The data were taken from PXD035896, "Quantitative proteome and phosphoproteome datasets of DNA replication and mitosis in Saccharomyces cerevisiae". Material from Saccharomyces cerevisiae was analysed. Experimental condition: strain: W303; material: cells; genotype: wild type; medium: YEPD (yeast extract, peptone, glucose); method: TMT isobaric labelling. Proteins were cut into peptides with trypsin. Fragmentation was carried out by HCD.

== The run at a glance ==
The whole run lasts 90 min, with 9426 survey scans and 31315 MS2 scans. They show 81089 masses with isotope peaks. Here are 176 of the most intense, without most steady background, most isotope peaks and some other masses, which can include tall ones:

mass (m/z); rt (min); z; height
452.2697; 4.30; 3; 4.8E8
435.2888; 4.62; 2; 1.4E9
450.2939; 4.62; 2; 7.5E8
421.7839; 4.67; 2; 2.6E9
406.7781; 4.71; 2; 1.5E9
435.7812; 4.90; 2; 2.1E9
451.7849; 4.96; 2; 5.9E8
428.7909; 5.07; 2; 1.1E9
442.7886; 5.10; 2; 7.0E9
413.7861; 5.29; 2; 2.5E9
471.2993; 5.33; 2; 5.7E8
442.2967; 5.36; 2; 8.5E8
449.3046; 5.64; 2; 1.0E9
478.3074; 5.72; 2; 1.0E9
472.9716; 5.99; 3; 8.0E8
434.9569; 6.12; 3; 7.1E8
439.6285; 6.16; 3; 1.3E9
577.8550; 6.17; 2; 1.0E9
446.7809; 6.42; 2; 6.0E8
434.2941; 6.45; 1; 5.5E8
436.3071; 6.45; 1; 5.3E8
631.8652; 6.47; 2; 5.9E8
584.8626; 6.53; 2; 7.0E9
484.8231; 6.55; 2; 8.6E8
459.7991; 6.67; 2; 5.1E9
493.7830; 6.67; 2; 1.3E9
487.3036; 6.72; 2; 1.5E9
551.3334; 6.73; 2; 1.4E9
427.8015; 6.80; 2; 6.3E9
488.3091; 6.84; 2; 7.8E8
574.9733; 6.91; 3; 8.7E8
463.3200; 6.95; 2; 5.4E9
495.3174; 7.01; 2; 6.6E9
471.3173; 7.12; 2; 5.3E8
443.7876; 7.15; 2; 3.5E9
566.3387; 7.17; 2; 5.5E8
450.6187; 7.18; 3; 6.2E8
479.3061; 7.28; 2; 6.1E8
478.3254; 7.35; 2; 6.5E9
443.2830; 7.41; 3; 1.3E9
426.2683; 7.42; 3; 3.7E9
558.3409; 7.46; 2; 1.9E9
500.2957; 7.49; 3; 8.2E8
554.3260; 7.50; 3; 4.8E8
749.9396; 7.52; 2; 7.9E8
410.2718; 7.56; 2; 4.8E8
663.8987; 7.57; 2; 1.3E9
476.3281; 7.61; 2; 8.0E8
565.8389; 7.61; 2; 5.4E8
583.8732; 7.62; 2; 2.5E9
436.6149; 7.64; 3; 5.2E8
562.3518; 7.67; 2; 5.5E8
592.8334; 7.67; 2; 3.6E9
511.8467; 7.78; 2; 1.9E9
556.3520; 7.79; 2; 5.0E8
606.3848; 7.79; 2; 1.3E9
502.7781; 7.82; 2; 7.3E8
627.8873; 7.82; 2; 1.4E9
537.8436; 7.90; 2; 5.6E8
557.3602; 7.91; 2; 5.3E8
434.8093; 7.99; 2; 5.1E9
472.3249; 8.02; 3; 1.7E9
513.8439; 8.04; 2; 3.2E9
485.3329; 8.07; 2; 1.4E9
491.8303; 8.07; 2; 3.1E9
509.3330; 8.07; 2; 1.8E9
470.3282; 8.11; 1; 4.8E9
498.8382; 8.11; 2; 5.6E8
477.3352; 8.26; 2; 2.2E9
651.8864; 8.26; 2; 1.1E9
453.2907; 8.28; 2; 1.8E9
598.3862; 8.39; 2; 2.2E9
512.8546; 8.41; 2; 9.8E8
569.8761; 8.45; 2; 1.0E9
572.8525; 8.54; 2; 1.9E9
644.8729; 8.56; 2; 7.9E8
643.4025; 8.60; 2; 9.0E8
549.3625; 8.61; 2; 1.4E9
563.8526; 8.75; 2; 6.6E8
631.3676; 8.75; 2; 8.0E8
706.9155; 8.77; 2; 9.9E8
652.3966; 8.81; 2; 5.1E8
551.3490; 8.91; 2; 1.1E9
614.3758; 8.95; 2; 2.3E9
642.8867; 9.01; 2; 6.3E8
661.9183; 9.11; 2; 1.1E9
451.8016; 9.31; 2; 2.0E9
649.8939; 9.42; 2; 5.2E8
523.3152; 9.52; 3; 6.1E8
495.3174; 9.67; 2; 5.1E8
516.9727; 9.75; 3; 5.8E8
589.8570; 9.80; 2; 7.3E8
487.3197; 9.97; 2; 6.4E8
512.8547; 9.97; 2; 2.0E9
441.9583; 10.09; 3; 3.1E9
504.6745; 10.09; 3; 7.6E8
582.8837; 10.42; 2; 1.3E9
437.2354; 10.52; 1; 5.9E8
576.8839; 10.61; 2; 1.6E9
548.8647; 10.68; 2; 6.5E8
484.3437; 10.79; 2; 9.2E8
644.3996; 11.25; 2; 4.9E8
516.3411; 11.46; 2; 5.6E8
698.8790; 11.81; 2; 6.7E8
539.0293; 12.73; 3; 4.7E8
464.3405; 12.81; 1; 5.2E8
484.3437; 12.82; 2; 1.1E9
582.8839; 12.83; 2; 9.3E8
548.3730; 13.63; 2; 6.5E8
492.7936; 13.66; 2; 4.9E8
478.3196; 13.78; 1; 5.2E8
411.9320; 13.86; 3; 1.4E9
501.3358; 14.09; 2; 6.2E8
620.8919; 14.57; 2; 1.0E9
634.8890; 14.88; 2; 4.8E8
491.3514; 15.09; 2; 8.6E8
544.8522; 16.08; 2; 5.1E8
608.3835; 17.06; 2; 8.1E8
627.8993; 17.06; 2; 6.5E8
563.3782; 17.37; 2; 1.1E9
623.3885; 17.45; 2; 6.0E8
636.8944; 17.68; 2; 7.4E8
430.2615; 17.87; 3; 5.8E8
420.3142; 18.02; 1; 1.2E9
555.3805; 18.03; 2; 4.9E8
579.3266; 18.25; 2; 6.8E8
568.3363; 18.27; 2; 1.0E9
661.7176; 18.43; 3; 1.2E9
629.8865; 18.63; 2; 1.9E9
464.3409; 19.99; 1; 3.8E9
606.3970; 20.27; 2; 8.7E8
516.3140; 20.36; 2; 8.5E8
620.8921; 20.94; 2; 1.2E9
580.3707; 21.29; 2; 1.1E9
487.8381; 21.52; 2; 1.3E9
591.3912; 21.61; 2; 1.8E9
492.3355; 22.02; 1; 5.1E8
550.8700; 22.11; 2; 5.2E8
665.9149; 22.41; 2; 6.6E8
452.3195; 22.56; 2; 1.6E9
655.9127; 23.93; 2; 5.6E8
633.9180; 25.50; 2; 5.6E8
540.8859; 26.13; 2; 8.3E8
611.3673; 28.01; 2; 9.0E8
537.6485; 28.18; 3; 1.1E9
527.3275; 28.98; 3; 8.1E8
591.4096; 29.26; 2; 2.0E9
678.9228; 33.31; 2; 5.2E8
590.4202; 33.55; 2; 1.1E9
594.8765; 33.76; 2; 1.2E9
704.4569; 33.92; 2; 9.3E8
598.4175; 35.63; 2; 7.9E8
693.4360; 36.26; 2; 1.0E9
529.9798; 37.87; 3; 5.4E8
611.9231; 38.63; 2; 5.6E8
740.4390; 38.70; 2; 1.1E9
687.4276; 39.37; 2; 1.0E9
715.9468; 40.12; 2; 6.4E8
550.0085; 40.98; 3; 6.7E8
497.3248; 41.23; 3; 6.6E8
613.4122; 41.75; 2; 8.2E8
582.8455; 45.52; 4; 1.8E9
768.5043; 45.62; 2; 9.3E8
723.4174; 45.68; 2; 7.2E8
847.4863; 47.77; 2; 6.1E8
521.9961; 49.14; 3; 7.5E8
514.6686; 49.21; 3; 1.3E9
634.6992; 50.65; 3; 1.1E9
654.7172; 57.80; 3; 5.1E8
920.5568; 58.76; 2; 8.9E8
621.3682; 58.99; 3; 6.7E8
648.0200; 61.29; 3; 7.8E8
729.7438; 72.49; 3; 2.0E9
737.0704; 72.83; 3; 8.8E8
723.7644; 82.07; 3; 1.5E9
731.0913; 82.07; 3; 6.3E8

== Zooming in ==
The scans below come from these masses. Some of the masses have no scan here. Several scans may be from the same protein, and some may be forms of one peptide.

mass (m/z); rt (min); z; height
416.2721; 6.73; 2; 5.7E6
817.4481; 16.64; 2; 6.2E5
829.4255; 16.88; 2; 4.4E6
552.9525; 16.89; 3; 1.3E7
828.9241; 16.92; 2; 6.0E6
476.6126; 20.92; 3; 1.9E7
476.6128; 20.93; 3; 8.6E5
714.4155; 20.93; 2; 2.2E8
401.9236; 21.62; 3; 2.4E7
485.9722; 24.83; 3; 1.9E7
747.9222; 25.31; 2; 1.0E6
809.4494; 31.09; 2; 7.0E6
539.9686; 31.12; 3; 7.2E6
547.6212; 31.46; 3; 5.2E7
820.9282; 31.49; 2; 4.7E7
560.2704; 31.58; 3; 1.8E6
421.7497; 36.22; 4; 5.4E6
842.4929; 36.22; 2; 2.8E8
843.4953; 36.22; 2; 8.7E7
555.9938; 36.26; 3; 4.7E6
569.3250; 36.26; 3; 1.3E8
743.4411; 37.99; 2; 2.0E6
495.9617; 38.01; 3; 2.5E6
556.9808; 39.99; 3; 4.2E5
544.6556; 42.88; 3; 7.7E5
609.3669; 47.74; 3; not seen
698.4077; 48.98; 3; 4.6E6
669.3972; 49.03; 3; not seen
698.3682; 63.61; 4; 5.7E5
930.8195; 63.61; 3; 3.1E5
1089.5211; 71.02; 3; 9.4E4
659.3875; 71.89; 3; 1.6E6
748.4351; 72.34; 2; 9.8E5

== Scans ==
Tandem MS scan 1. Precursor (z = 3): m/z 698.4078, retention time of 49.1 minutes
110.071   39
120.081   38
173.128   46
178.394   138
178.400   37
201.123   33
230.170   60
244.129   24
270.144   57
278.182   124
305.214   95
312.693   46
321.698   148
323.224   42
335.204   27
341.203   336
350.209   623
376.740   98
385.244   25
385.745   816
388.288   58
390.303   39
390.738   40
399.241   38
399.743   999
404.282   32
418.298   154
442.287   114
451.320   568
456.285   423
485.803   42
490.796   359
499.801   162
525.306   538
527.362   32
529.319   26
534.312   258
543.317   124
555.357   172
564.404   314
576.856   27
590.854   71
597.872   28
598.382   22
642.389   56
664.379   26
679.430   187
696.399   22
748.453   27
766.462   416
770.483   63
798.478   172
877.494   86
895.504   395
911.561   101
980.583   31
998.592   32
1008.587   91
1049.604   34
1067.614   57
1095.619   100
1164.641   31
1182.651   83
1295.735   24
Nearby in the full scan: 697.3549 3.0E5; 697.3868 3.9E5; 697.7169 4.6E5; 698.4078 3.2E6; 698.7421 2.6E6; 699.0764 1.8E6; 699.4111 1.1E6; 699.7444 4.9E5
Peptide candidates: {"[TMTpro]-IHSGVLSSIESDLK[TMTpro]": 0.99}
Source protein: Nucleoporin NUP53 (NUP53, Q03790)
Fragment annotation: 451.320 is y(1); 564.404 is y(2); 679.430 is y(3); 766.462 is y(4); 895.504 is y(5); 1008.587 is y(6); 1095.619 is y(7); 1182.651 is y(8); 1295.735 is y(9); 418.298 is b(1); 555.357 is b(2); 278.182 is b(2) 2+; 642.389 is b(3); 321.698 is b(3) 2+; 350.209 is b(4) 2+; 798.478 is b(5); 399.743 is b(5) 2+; 911.561 is b(6); 456.285 is b(6) 2+; 998.592 is b(7); 499.801 is b(7) 2+; 543.317 is b(8) 2+; 664.379 is b(10) 2+; 748.453 is y(4)-H2O; 877.494 is y(5)-H2O; 1164.641 is y(8)-H2O; 312.693 is b(3)-H2O 2+; 341.203 is b(4)-H2O 2+; 390.738 is b(5)-H2O 2+; 980.583 is b(7)-H2O; 490.796 is b(7)-H2O 2+; 1067.614 is b(8)-H2O; 534.312 is b(8)-H2O 2+; 590.854 is b(9)-H2O 2+; 390.303 is a(1); 527.362 is a(2); 770.483 is a(5); 173.128 is LS-CO internal; 201.123 is LS internal; 244.129 is SGV internal; 110.071 is imm H; 305.214 is cleaved tag

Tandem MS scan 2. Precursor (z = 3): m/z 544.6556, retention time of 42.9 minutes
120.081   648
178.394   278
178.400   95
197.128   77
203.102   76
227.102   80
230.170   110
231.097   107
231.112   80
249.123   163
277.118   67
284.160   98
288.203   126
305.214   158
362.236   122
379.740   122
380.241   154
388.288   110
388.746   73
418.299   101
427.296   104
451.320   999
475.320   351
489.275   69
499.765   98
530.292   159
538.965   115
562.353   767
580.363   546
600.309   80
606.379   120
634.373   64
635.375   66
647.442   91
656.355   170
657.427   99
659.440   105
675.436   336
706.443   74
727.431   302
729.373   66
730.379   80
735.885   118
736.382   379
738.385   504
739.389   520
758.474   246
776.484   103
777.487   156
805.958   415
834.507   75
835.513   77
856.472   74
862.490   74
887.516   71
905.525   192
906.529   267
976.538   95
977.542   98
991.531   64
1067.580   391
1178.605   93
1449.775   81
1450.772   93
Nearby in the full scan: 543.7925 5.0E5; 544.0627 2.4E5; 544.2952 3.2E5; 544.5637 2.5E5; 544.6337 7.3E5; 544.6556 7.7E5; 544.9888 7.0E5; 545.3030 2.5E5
Peptide candidates: {"[TMTpro]-GISLTEFEK[TMTpro]": 0.99}
Source protein: Uncharacterized protein YDL157C, mitochondrial (YDL157C, Q12082)
Fragment annotation: 451.320 is y(1); 580.363 is y(2); 727.431 is y(3); 856.472 is y(4); 362.236 is b(1); 475.320 is b(2); 562.353 is b(3); 675.436 is b(4); 776.484 is b(5); 905.525 is b(6); 657.427 is b(4)-H2O; 758.474 is b(5)-H2O; 887.516 is b(6)-H2O; 647.442 is a(4); 203.102 is TE-CO internal; 231.097 is TE internal; 249.123 is EF-CO internal; 277.118 is EF internal; 120.081 is imm F; 305.214 is cleaved tag

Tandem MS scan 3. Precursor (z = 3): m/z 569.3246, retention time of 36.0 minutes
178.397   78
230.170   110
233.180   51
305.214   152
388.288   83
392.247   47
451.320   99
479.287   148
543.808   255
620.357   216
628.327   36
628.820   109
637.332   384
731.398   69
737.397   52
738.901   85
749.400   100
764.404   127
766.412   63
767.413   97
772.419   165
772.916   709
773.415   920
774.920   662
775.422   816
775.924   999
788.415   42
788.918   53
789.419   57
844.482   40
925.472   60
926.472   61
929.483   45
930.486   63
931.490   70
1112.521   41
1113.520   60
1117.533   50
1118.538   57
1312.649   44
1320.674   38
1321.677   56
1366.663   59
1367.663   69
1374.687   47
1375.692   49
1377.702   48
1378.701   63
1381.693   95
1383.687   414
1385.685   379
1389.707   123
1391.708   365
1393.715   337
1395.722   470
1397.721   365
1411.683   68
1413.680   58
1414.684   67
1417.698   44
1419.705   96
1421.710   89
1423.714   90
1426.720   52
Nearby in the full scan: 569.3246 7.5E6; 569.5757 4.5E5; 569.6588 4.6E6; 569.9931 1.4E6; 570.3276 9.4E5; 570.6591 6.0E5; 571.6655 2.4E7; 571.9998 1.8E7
Peptide candidates: unassigned

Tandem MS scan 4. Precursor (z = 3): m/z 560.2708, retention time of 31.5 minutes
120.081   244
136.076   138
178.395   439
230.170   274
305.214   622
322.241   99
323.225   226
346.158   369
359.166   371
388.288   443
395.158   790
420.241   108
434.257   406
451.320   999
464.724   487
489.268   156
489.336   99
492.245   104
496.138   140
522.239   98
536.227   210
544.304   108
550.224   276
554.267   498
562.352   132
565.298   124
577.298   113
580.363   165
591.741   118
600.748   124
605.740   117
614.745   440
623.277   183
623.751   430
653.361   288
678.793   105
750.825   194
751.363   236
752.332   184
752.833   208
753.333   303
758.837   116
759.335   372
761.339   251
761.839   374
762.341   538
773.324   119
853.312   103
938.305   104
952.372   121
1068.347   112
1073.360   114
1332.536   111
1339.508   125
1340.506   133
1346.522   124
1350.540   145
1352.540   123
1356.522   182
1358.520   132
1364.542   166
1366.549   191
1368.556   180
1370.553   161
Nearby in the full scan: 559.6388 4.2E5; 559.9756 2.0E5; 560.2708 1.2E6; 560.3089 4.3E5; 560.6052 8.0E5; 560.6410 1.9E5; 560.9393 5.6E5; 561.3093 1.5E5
Peptide candidates: no peptide assigned

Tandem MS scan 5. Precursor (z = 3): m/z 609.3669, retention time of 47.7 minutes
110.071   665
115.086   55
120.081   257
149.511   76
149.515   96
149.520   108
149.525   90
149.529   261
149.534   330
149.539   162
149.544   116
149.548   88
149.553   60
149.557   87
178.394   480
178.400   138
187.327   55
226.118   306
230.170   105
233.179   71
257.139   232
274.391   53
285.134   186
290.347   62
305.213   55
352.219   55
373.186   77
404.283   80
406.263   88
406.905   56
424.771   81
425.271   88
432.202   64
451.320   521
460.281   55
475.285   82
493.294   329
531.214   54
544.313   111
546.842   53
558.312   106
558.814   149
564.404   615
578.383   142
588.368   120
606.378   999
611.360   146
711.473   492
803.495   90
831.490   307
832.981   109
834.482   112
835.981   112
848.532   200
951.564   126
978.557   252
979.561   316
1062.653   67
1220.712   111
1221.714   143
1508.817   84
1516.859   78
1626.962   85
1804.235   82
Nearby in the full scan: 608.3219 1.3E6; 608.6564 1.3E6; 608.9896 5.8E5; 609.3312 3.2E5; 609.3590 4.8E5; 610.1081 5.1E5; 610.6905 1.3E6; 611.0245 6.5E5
Peptide candidates: {"[TMTpro]-TSIPQFHFLK[TMTpro]": 0.99}
Source protein: Glucosidase 2 subunit alpha (ROT2, P38138)
Fragment annotation: 451.320 is y(1); 564.404 is y(2); 711.473 is y(3); 848.532 is y(4); 424.771 is y(4) 2+; 1220.712 is y(7); 406.263 is b(1); 493.294 is b(2); 606.378 is b(3); 831.490 is b(5); 978.557 is b(6); 558.312 is b(7) 2+; 475.285 is b(2)-H2O; 588.368 is b(3)-H2O; 578.383 is a(3); 803.495 is a(5); 226.118 is PQ internal; 257.139 is FH-CO internal; 285.134 is FH internal; 373.186 is PQF internal; 432.202 is FHF internal; 110.071 is imm H; 120.081 is imm F; 305.213 is cleaved tag; 425.271 is y(4) 2+ M+1; 1221.714 is y(7) M+1

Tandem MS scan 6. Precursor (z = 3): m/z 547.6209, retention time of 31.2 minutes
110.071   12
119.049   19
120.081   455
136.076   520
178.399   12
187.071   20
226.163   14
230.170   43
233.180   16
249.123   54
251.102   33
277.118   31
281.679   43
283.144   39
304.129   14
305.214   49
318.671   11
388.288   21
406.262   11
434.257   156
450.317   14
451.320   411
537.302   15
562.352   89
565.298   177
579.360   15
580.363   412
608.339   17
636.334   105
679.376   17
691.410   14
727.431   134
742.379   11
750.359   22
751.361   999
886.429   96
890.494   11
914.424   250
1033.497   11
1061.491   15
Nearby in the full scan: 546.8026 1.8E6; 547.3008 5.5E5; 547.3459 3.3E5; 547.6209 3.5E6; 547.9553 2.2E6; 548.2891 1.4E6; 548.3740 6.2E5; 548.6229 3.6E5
Peptide candidates: {"[TMTpro]-EMADYFEK[TMTpro]": 0.99}
Source protein: RNA annealing protein YRA1 (YRA1, Q12159)
Fragment annotation: 451.320 is y(1); 226.163 is y(1) 2+; 580.363 is y(2); 727.431 is y(3); 890.494 is y(4); 434.257 is b(1); 565.298 is b(2); 636.334 is b(3); 751.361 is b(4); 914.424 is b(5); 1061.491 is b(6); 562.352 is y(2)-H2O; 281.679 is y(2)-H2O 2+; 406.262 is a(1); 537.302 is a(2); 608.339 is a(3); 886.429 is a(5); 1033.497 is a(6); 187.071 is AD internal; 249.123 is FE-CO internal; 277.118 is FE internal; 120.081 is imm F; 136.076 is imm Y; 305.214 is cleaved tag

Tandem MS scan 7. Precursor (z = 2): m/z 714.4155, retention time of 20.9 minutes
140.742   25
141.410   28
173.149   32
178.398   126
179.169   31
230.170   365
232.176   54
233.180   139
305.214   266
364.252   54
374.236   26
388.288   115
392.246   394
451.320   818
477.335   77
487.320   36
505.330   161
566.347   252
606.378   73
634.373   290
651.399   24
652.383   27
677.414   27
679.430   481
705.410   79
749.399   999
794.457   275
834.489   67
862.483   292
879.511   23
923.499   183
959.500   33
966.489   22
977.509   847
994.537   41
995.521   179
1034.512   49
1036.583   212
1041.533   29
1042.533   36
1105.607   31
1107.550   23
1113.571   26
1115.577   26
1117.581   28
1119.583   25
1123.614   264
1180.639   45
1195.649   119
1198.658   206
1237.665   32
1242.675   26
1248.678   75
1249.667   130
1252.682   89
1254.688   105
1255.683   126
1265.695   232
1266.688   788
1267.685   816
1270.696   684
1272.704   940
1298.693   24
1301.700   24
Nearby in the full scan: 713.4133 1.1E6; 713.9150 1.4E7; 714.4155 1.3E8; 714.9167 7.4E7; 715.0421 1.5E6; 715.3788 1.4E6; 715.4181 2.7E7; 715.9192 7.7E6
Peptide candidates: {"[TMTpro]-SLEDLDK[TMTpro]": 0.90, "[TMTpro]-SIEDIDK[TMTpro]": 0.05}
Source protein: RNA annealing protein YRA1 (YRA1, Q12159) (or a close relative)
Fragment annotation, taking the likeliest candidate: 451.320 is y(1); 566.347 is y(2); 679.430 is y(3); 794.457 is y(4); 923.499 is y(5); 1036.583 is y(6); 392.246 is b(1); 505.330 is b(2); 634.373 is b(3); 749.399 is b(4); 862.483 is b(5); 977.509 is b(6); 487.320 is b(2)-H2O; 959.500 is b(6)-H2O; 364.252 is a(1); 477.335 is a(2); 606.378 is a(3); 834.489 is a(5); 705.410 is prec-H2O 2+; 305.214 is cleaved tag

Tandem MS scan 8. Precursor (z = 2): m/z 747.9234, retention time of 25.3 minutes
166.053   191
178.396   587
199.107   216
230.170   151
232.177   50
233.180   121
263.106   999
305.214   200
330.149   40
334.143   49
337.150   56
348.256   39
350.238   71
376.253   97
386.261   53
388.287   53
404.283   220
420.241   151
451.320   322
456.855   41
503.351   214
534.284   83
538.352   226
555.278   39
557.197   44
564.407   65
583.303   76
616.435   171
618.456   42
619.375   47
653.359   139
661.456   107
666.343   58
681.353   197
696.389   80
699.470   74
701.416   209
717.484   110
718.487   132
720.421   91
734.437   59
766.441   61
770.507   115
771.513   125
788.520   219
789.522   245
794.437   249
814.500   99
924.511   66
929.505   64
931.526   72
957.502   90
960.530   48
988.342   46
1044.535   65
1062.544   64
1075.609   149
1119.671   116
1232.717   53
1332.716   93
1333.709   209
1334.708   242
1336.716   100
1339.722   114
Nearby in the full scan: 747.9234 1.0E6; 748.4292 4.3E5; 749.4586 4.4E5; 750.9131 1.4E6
Peptide candidates: {"[TMTpro]-DNFLYSK[TMTpro]": 0.99}
Source protein: Glucosidase 2 subunit alpha (ROT2, P38138)
Fragment annotation: 451.320 is y(1); 538.352 is y(2); 701.416 is y(3); 814.500 is y(4); 1075.609 is y(6); 420.241 is b(1); 534.284 is b(2); 681.353 is b(3); 794.437 is b(4); 957.502 is b(5); 1044.535 is b(6); 653.359 is a(3); 766.441 is a(4); 929.505 is a(5); 305.214 is cleaved tag

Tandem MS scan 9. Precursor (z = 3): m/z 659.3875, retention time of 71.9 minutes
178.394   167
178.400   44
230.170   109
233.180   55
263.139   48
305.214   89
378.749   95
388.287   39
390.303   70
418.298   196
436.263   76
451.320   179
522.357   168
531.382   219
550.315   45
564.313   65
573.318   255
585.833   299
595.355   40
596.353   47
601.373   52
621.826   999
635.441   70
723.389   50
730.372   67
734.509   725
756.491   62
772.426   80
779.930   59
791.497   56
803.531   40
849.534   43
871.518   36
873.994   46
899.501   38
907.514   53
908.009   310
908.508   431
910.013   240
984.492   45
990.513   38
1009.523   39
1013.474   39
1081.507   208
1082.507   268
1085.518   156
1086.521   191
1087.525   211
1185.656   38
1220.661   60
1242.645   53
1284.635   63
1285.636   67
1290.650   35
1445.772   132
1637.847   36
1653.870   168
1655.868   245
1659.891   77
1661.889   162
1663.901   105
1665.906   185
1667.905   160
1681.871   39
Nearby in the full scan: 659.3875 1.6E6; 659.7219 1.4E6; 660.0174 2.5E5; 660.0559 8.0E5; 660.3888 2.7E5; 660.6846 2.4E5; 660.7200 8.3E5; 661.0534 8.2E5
Peptide candidates: not identified

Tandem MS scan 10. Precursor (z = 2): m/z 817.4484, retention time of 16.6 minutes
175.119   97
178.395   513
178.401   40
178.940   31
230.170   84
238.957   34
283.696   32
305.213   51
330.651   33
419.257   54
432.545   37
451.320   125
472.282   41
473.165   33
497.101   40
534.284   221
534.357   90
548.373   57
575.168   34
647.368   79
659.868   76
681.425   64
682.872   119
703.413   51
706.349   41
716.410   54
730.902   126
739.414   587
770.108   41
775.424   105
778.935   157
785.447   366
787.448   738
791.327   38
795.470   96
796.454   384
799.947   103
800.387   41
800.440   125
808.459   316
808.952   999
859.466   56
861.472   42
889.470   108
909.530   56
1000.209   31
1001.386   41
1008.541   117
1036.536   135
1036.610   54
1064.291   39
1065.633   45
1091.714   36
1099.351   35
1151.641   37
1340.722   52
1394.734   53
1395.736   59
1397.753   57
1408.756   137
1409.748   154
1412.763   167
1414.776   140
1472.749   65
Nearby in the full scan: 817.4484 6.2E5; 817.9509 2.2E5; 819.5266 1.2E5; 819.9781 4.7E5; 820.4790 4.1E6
Peptide candidates: {"[TMTpro]-NDLQNFM[Oxidation]K[TMTpro]": 0.90}
Source protein: Ribosome biogenesis protein MAK21 (MAK21, Q12176)
Fragment annotation: 451.320 is y(1); 859.466 is y(4); 419.257 is b(1); 534.284 is b(2); 647.368 is b(3); 775.424 is b(4); 889.470 is b(5); 1036.536 is b(6); 534.357 is y(2)-CH4SO; 681.425 is y(3)-CH4SO; 795.470 is y(4)-CH4SO; 1036.610 is y(6)-CH4SO; 1151.641 is y(7)-CH4SO; 861.472 is a(5); 1008.541 is a(6); 785.447 is prec-CH4SO 2+; 305.213 is cleaved tag

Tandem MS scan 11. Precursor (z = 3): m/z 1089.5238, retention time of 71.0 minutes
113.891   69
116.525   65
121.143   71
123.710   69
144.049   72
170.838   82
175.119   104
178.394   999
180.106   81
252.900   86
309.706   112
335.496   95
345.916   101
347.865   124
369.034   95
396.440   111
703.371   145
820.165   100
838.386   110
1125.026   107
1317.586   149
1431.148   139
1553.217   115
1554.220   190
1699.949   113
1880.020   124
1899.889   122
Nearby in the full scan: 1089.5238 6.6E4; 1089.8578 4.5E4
Peptide candidates: no confident match

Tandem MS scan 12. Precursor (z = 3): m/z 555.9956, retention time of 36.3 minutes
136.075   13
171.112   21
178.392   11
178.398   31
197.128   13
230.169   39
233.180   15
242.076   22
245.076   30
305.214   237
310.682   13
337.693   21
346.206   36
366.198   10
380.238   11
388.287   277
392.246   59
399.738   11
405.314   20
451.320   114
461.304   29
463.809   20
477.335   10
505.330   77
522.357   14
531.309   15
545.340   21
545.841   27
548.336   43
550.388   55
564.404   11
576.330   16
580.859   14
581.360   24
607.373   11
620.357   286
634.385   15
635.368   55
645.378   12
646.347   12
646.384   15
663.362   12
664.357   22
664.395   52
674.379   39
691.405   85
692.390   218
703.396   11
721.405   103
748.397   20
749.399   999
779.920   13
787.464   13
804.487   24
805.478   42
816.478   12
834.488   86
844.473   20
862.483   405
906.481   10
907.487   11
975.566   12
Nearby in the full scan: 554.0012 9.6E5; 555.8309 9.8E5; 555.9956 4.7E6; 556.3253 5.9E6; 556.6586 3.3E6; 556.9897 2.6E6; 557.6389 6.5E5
Peptide candidates: {"[TMTpro]-SLDEIIGS[Dehydrated]NK[TMTpro]": 0.85}
Source protein: RNA annealing protein YRA1 (YRA1, Q12159)
Fragment annotation: 451.320 is y(1); 634.385 is y(3); 691.405 is y(4); 346.206 is y(4) 2+; 804.487 is y(5); 392.246 is b(1); 505.330 is b(2); 620.357 is b(3); 749.399 is b(4); 862.483 is b(5); 975.566 is b(6); 548.336 is y(2)-NH3; 674.379 is y(4)-NH3; 337.693 is y(4)-NH3 2+; 787.464 is y(5)-NH3; 844.473 is b(5)-H2O; 477.335 is a(2); 721.405 is a(4); 834.488 is a(5); 171.112 is IG internal; 245.076 is DE internal; 305.214 is cleaved tag

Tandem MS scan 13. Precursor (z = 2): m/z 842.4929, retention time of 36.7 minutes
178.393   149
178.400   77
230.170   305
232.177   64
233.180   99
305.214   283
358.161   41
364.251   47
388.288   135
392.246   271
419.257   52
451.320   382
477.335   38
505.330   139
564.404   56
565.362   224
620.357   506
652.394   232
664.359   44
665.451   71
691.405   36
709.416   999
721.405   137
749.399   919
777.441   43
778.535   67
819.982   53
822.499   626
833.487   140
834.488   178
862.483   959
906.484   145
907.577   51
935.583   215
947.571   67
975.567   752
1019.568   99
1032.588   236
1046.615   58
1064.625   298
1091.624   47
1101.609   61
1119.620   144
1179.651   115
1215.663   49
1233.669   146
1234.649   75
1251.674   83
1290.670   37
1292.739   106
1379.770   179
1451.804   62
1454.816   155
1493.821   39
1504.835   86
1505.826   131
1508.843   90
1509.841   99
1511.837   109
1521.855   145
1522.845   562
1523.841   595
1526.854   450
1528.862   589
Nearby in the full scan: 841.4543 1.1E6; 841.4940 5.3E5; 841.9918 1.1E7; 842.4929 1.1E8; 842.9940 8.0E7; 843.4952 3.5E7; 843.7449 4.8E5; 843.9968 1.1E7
Relative to scan 12, this peptide measures about 18.01 Da heavier. Shared peaks include that scan's b(1), b(2), b(3), b(4), b(5), b(6) and y(1). Shifted by that mass: that scan's y(3) to 652.394, y(4) to 709.416, y(5) to 822.499.
Peptide candidates: {"[TMTpro]-SLDEIIGSNK[TMTpro]": 0.99}
Source protein: RNA annealing protein YRA1 (YRA1, Q12159)
Fragment annotation: 451.320 is y(1); 565.362 is y(2); 652.394 is y(3); 709.416 is y(4); 822.499 is y(5); 935.583 is y(6); 1064.625 is y(7); 1179.651 is y(8); 1292.739 is y(9); 392.246 is b(1); 505.330 is b(2); 620.357 is b(3); 749.399 is b(4); 862.483 is b(5); 975.567 is b(6); 1032.588 is b(7); 1119.620 is b(8); 1233.669 is b(9); 691.405 is y(4)-H2O; 1046.615 is y(7)-H2O; 1101.609 is b(8)-H2O; 1215.663 is b(9)-H2O; 364.251 is a(1); 477.335 is a(2); 721.405 is a(4); 834.488 is a(5); 947.571 is a(6); 1091.624 is a(8); 833.487 is prec-H2O 2+; 358.161 is LDE internal; 305.214 is cleaved tag

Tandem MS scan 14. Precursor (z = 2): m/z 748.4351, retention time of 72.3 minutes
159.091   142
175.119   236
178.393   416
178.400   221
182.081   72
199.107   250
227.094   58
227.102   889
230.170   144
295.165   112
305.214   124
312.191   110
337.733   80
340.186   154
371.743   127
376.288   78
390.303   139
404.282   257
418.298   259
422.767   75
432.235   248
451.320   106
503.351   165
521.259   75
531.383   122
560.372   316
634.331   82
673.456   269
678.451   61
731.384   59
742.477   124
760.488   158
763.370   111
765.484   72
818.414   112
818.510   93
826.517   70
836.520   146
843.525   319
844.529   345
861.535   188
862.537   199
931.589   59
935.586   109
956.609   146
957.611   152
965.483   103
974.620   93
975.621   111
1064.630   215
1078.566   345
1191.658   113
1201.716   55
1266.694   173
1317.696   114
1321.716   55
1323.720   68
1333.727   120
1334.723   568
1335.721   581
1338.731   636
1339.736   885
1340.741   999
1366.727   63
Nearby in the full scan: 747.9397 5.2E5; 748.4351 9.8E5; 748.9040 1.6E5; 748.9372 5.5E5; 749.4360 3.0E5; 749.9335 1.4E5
Peptide candidates: {"[TMTpro]-LLFSPAAVAM[Oxidation]R": 0.99}
Source protein: Serine/threonine-protein kinase RCK2 (RCK2, P38623)
Fragment annotation: 175.119 is y(1); 634.331 is y(6); 731.384 is y(7); 818.414 is y(8); 965.483 is y(9); 1078.566 is y(10); 418.298 is b(1); 531.383 is b(2); 678.451 is b(3); 765.484 is b(4); 862.537 is b(5); 844.529 is b(5)-H2O; 390.303 is a(1); 305.214 is cleaved tag

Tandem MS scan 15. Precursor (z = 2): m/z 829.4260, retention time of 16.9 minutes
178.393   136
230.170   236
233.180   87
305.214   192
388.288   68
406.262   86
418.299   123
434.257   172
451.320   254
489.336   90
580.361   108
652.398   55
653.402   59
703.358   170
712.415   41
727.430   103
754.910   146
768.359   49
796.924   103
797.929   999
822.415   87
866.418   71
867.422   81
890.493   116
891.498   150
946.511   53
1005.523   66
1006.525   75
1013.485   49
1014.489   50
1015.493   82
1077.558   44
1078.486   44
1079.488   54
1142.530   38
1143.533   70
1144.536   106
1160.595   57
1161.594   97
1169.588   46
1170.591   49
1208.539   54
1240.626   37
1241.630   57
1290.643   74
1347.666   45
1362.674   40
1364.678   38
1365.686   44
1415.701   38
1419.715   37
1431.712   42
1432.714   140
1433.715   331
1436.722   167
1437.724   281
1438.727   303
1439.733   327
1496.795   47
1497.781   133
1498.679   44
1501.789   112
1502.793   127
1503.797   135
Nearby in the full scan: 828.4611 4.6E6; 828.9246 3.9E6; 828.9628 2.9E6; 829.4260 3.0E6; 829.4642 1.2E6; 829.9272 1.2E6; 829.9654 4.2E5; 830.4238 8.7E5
Peptide candidates: {"[TMTpro]-EM[Oxidation]ADYFEK[TMTpro] with an M+1 precursor": 0.90}
Source protein: RNA annealing protein YRA1 (YRA1, Q12159)
Fragment annotation: 451.320 is y(1); 580.361 is y(2); 727.430 is y(3); 890.493 is y(4); 1005.523 is y(5); 434.257 is b(1); 703.358 is b(4)-CH4SO; 866.418 is b(5)-CH4SO; 1013.485 is b(6)-CH4SO; 1142.530 is b(7)-CH4SO; 406.262 is a(1); 796.924 is prec-CH4SO 2+; 305.214 is cleaved tag; 867.422 is b(5)-CH4SO M+1; 891.498 is y(4) M+1; 1006.525 is y(5) M+1; 1014.489 is b(6)-CH4SO M+1; 1143.533 is b(7)-CH4SO M+1

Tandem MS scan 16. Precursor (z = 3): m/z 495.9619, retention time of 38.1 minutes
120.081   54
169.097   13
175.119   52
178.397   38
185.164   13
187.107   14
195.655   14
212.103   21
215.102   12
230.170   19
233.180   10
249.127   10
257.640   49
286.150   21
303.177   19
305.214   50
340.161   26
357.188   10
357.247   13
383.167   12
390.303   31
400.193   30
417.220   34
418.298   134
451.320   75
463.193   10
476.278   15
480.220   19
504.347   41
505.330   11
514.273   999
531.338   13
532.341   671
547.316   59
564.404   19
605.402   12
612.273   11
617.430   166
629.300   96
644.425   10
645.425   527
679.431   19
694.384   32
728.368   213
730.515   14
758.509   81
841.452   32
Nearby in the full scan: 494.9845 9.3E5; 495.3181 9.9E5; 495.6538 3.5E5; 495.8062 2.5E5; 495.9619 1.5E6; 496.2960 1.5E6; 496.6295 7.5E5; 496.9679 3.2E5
Peptide candidates: {"[TMTpro]-LNLIVDPNQR": 0.99}
Source protein: RNA annealing protein YRA1 (YRA1, Q12159)
Fragment annotation: 175.119 is y(1); 303.177 is y(2); 417.220 is y(3); 514.273 is y(4); 257.640 is y(4) 2+; 629.300 is y(5); 728.368 is y(6); 841.452 is y(7); 418.298 is b(1); 532.341 is b(2); 645.425 is b(3); 758.509 is b(4); 286.150 is y(2)-NH3; 400.193 is y(3)-NH3; 249.127 is y(4)-NH3 2+; 612.273 is y(5)-NH3; 390.303 is a(1); 504.347 is a(2); 617.430 is a(3); 730.515 is a(4); 187.107 is VD-CO internal; 212.103 is PN internal; 215.102 is VD internal; 340.161 is PNQ internal; 305.214 is cleaved tag

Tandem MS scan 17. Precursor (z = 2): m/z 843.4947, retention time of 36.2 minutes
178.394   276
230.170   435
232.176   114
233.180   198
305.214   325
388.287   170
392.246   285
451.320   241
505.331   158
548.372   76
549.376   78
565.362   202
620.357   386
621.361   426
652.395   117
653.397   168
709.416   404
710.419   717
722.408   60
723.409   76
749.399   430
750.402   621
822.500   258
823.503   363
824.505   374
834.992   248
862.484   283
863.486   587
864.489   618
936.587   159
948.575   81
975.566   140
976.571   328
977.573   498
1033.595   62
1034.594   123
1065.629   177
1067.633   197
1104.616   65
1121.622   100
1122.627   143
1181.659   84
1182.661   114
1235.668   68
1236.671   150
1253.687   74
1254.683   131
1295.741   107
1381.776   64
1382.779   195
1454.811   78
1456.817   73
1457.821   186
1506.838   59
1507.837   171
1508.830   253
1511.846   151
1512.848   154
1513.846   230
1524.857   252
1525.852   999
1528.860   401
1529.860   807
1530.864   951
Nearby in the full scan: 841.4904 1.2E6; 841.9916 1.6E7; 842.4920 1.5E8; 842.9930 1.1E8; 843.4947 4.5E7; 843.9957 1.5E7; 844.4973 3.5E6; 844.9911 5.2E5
Peptide candidates: {"[TMTpro]-SLDEIIGSNK[TMTpro] with an M+2 precursor": 0.99}
Source protein: RNA annealing protein YRA1 (YRA1, Q12159)
Fragment annotation: 451.320 is y(1); 565.362 is y(2); 652.395 is y(3); 709.416 is y(4); 822.500 is y(5); 392.246 is b(1); 505.331 is b(2); 620.357 is b(3); 749.399 is b(4); 862.484 is b(5); 975.566 is b(6); 305.214 is cleaved tag; 621.361 is b(3) M+1; 653.397 is y(3) M+1; 710.419 is y(4) M+1; 750.402 is b(4) M+1; 823.503 is y(5) M+1; 824.505 is y(5) M+2; 863.486 is b(5) M+1; 864.489 is b(5) M+2; 976.571 is b(6) M+1; 977.573 is b(6) M+2

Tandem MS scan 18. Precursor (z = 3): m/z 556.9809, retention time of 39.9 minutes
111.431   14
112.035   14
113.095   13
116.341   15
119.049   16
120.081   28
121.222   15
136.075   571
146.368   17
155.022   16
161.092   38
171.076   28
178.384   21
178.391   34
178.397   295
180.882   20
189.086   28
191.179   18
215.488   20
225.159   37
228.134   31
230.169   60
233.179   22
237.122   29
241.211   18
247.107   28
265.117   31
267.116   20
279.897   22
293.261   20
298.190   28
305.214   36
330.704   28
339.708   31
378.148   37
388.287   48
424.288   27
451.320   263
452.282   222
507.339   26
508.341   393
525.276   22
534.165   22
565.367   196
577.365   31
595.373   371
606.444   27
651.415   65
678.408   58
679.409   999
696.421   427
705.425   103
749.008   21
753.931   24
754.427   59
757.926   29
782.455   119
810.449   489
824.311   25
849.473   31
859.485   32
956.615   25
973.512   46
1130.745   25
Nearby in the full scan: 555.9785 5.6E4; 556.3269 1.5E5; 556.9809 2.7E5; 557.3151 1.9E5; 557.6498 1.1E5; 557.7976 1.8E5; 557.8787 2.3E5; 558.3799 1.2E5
Peptide candidates: {"[TMTpro]-FLNMYTSGK[TMTpro]": 0.99}
Source protein: Nucleolar GTP-binding protein 2 (NOG2, P53742)
Fragment annotation: 451.320 is y(1); 508.341 is y(2); 595.373 is y(3); 298.190 is y(3) 2+; 696.421 is y(4); 859.485 is y(5); 452.282 is b(1); 565.367 is b(2); 679.409 is b(3); 810.449 is b(4); 973.512 is b(5); 577.365 is y(3)-H2O; 678.408 is y(4)-H2O; 339.708 is y(4)-H2O 2+; 424.288 is a(1); 651.415 is a(3); 782.455 is a(4); 161.092 is TS-CO internal; 171.076 is TS-H2O internal; 189.086 is TS internal; 228.134 is LN internal; 237.122 is YT-CO internal; 247.107 is YT-H2O internal; 265.117 is YT internal; 120.081 is imm F; 136.075 is imm Y; 305.214 is cleaved tag

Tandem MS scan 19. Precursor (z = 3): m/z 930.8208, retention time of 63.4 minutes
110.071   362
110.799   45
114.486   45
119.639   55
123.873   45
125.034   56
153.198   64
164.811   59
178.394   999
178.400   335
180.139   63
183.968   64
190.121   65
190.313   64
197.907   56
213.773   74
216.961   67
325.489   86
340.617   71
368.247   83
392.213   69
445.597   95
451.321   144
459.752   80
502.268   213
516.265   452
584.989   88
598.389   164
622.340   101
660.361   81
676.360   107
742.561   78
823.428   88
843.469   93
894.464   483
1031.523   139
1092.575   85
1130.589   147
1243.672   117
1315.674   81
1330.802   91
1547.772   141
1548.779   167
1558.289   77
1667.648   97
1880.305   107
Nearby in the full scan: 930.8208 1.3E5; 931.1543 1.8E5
Peptide candidates: {"[TMTpro]-QENFAHVLPEETTFNMFK[TMTpro]": 0.99}
Source protein: Glucosidase 2 subunit alpha (ROT2, P38138)
Fragment annotation: 451.321 is y(1); 598.389 is y(2); 843.469 is y(4); 1547.772 is y(10); 676.360 is b(3); 823.428 is b(4); 894.464 is b(5); 1031.523 is b(6); 516.265 is b(6) 2+; 1130.589 is b(7); 1243.672 is b(8); 622.340 is b(8) 2+; 110.071 is imm H; 1548.779 is y(10) M+1

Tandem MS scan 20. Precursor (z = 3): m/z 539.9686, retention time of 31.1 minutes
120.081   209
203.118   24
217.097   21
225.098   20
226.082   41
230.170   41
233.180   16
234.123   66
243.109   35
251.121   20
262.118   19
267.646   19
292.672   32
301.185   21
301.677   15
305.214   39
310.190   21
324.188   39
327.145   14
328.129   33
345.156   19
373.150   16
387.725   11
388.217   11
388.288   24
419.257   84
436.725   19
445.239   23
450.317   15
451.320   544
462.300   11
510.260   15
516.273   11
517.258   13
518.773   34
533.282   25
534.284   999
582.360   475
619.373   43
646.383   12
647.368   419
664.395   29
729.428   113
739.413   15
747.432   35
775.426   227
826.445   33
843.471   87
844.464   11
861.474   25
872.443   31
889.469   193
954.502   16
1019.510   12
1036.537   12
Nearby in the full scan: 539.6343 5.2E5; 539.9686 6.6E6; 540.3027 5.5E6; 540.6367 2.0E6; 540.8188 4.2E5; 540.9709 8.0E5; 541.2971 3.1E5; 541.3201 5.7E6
Relative to scan 10, this peptide measures about 16.00 Da lighter. The peaks in common include scan 10's b(1), b(2), b(3), b(4), b(5), b(6) and y(1). Shifted by that mass: scan 10's y(4) to 843.471.
Peptide candidates: {"[TMTpro]-NDLQNFMK[TMTpro]": 0.99}
Source protein: Ribosome biogenesis protein MAK21 (MAK21, Q12176)
Fragment annotation: 451.320 is y(1); 582.360 is y(2); 729.428 is y(3); 843.471 is y(4); 419.257 is b(1); 534.284 is b(2); 647.368 is b(3); 775.426 is b(4); 889.469 is b(5); 1036.537 is b(6); 826.445 is y(4)-NH3; 954.502 is y(5)-NH3; 516.273 is b(2)-H2O; 517.258 is b(2)-NH3; 872.443 is b(5)-NH3; 1019.510 is b(6)-NH3; 619.373 is a(3); 747.432 is a(4); 861.474 is a(5); 234.123 is NF-CO internal; 243.109 is QN internal; 262.118 is NF internal; 120.081 is imm F; 305.214 is cleaved tag

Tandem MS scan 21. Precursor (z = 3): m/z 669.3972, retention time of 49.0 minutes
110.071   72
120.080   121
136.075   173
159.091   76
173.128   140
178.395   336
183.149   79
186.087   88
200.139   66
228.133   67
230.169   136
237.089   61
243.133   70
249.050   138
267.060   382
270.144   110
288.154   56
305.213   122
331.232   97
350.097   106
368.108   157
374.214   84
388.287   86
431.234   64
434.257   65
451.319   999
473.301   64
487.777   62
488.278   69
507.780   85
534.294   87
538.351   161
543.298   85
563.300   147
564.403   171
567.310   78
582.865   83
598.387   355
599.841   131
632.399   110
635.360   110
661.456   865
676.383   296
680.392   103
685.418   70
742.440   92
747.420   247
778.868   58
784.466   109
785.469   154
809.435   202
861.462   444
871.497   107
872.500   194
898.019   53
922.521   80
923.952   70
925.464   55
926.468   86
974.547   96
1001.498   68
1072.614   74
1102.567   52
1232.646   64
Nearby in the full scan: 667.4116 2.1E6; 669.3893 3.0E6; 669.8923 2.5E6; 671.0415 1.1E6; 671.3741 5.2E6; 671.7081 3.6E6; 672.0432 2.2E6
Peptide candidates: {"[TMTpro]-EEIANLGSNIPLK[TMTpro]": 0.99}
Source protein: Karyogamy protein KAR4 (KAR4, P25583)
Fragment annotation: 451.319 is y(1); 564.403 is y(2); 661.456 is y(3); 331.232 is y(3) 2+; 434.257 is b(1); 563.300 is b(2); 676.383 is b(3); 747.420 is b(4); 861.462 is b(5); 974.547 is b(6); 1232.646 is b(9); 305.213 is cleaved tag

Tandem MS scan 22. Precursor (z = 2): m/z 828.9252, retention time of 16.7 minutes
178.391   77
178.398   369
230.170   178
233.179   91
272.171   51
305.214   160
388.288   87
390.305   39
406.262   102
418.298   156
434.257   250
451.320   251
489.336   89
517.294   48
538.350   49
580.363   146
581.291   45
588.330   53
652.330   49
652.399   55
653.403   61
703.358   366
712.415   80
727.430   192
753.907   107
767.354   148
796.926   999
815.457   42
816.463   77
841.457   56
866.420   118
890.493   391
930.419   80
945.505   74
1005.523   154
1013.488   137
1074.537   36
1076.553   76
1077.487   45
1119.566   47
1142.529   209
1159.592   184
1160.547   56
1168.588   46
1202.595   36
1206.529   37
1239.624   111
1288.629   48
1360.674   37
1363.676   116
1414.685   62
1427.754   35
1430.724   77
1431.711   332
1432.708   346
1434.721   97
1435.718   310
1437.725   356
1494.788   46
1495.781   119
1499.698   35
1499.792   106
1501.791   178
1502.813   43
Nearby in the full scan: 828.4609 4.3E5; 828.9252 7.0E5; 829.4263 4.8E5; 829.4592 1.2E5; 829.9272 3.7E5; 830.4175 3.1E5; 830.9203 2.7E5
Compared with scan 6, this peptide measures about 15.99 Da heavier. The peaks in common include scan 6's b(1), y(1), y(2), y(3) and y(4). Shifted by that mass: scan 6's b(2) to 581.291, b(3) to 652.330, b(4) to 767.354, b(5) to 930.419, b(6) to 1077.487.
Peptide candidates: {"[TMTpro]-EM[Oxidation]ADYFEK[TMTpro]": 0.99}
Source protein: RNA annealing protein YRA1 (YRA1, Q12159)
Fragment annotation: 451.320 is y(1); 580.363 is y(2); 727.430 is y(3); 890.493 is y(4); 1005.523 is y(5); 1076.553 is y(6); 434.257 is b(1); 581.291 is b(2); 652.330 is b(3); 767.354 is b(4); 930.419 is b(5); 1077.487 is b(6); 1206.529 is b(7); 1159.592 is y(7)-CH4SO; 517.294 is b(2)-CH4SO; 588.330 is b(3)-CH4SO; 703.358 is b(4)-CH4SO; 866.420 is b(5)-CH4SO; 1013.488 is b(6)-CH4SO; 1142.529 is b(7)-CH4SO; 406.262 is a(1); 796.926 is prec-CH4SO 2+; 305.214 is cleaved tag
Looks chimeric with: [TMTpro]-LAYYESSSK[TMTpro] (2+), giving 489.336 is b(2); 538.350 is y(2); 652.399 is b(3); 712.415 is y(4); 815.457 is b(4); 841.457 is y(5)

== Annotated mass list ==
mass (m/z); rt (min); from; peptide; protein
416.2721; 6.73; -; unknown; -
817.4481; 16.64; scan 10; [TMTpro]-NDLQNFM[Oxidation]K[TMTpro]; MAK21
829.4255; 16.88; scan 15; [TMTpro]-EM[Oxidation]ADYFEK[TMTpro] with an M+1 precursor; YRA1
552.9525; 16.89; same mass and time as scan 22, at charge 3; [TMTpro]-EM[Oxidation]ADYFEK[TMTpro]; YRA1
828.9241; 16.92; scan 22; [TMTpro]-EM[Oxidation]ADYFEK[TMTpro]; YRA1
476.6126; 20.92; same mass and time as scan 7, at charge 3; [TMTpro]-SLEDLDK[TMTpro]; YRA1 (or a close relative)
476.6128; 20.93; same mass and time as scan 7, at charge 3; [TMTpro]-SLEDLDK[TMTpro]; YRA1 (or a close relative)
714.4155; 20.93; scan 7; [TMTpro]-SLEDLDK[TMTpro]; YRA1 (or a close relative)
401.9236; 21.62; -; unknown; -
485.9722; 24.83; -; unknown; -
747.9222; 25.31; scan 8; [TMTpro]-DNFLYSK[TMTpro]; ROT2
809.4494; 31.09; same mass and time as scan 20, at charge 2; [TMTpro]-NDLQNFMK[TMTpro]; MAK21
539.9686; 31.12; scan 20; [TMTpro]-NDLQNFMK[TMTpro]; MAK21
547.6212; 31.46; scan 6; [TMTpro]-EMADYFEK[TMTpro]; YRA1
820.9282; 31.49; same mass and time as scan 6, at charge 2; [TMTpro]-EMADYFEK[TMTpro]; YRA1
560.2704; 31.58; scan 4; unknown; -
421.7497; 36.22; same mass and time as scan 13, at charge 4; [TMTpro]-SLDEIIGSNK[TMTpro]; YRA1
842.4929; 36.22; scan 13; [TMTpro]-SLDEIIGSNK[TMTpro]; YRA1
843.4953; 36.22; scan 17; [TMTpro]-SLDEIIGSNK[TMTpro] with an M+2 precursor; YRA1
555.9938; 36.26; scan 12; [TMTpro]-SLDEIIGS[Dehydrated]NK[TMTpro]; YRA1
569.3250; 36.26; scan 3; unknown; -
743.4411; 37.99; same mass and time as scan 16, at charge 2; [TMTpro]-LNLIVDPNQR; YRA1
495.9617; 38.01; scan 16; [TMTpro]-LNLIVDPNQR; YRA1
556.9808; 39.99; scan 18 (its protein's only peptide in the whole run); [TMTpro]-FLNMYTSGK[TMTpro]; NOG2 (rests on one peptide)
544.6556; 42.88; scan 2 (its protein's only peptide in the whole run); [TMTpro]-GISLTEFEK[TMTpro]; YDL157C (rests on one peptide)
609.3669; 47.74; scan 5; [TMTpro]-TSIPQFHFLK[TMTpro]; ROT2
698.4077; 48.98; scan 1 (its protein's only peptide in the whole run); [TMTpro]-IHSGVLSSIESDLK[TMTpro]; NUP53 (rests on one peptide)
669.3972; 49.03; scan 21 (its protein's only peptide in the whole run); [TMTpro]-EEIANLGSNIPLK[TMTpro]; KAR4 (rests on one peptide)
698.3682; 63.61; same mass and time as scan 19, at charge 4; [TMTpro]-QENFAHVLPEETTFNMFK[TMTpro]; ROT2
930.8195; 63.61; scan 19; [TMTpro]-QENFAHVLPEETTFNMFK[TMTpro]; ROT2
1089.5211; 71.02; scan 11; unknown; -
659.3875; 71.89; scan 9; unknown; -
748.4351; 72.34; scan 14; [TMTpro]-LLFSPAAVAM[Oxidation]R; RCK2

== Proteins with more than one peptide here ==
- Scans 5, 8 and 19: 3 peptides of Glucosidase 2 subunit alpha (ROT2, P38138). These scans cover residues 144-153 and 224-248 of its 954 residues.
- Scans 6, 7, 12, 13, 15, 16, 17 and 22: 4 peptides of RNA annealing protein YRA1 (YRA1, Q12159). These scans cover residues 8-17, 153-162 and 211-225 of its 226 residues. 1 of the peptides could also come from a close relative.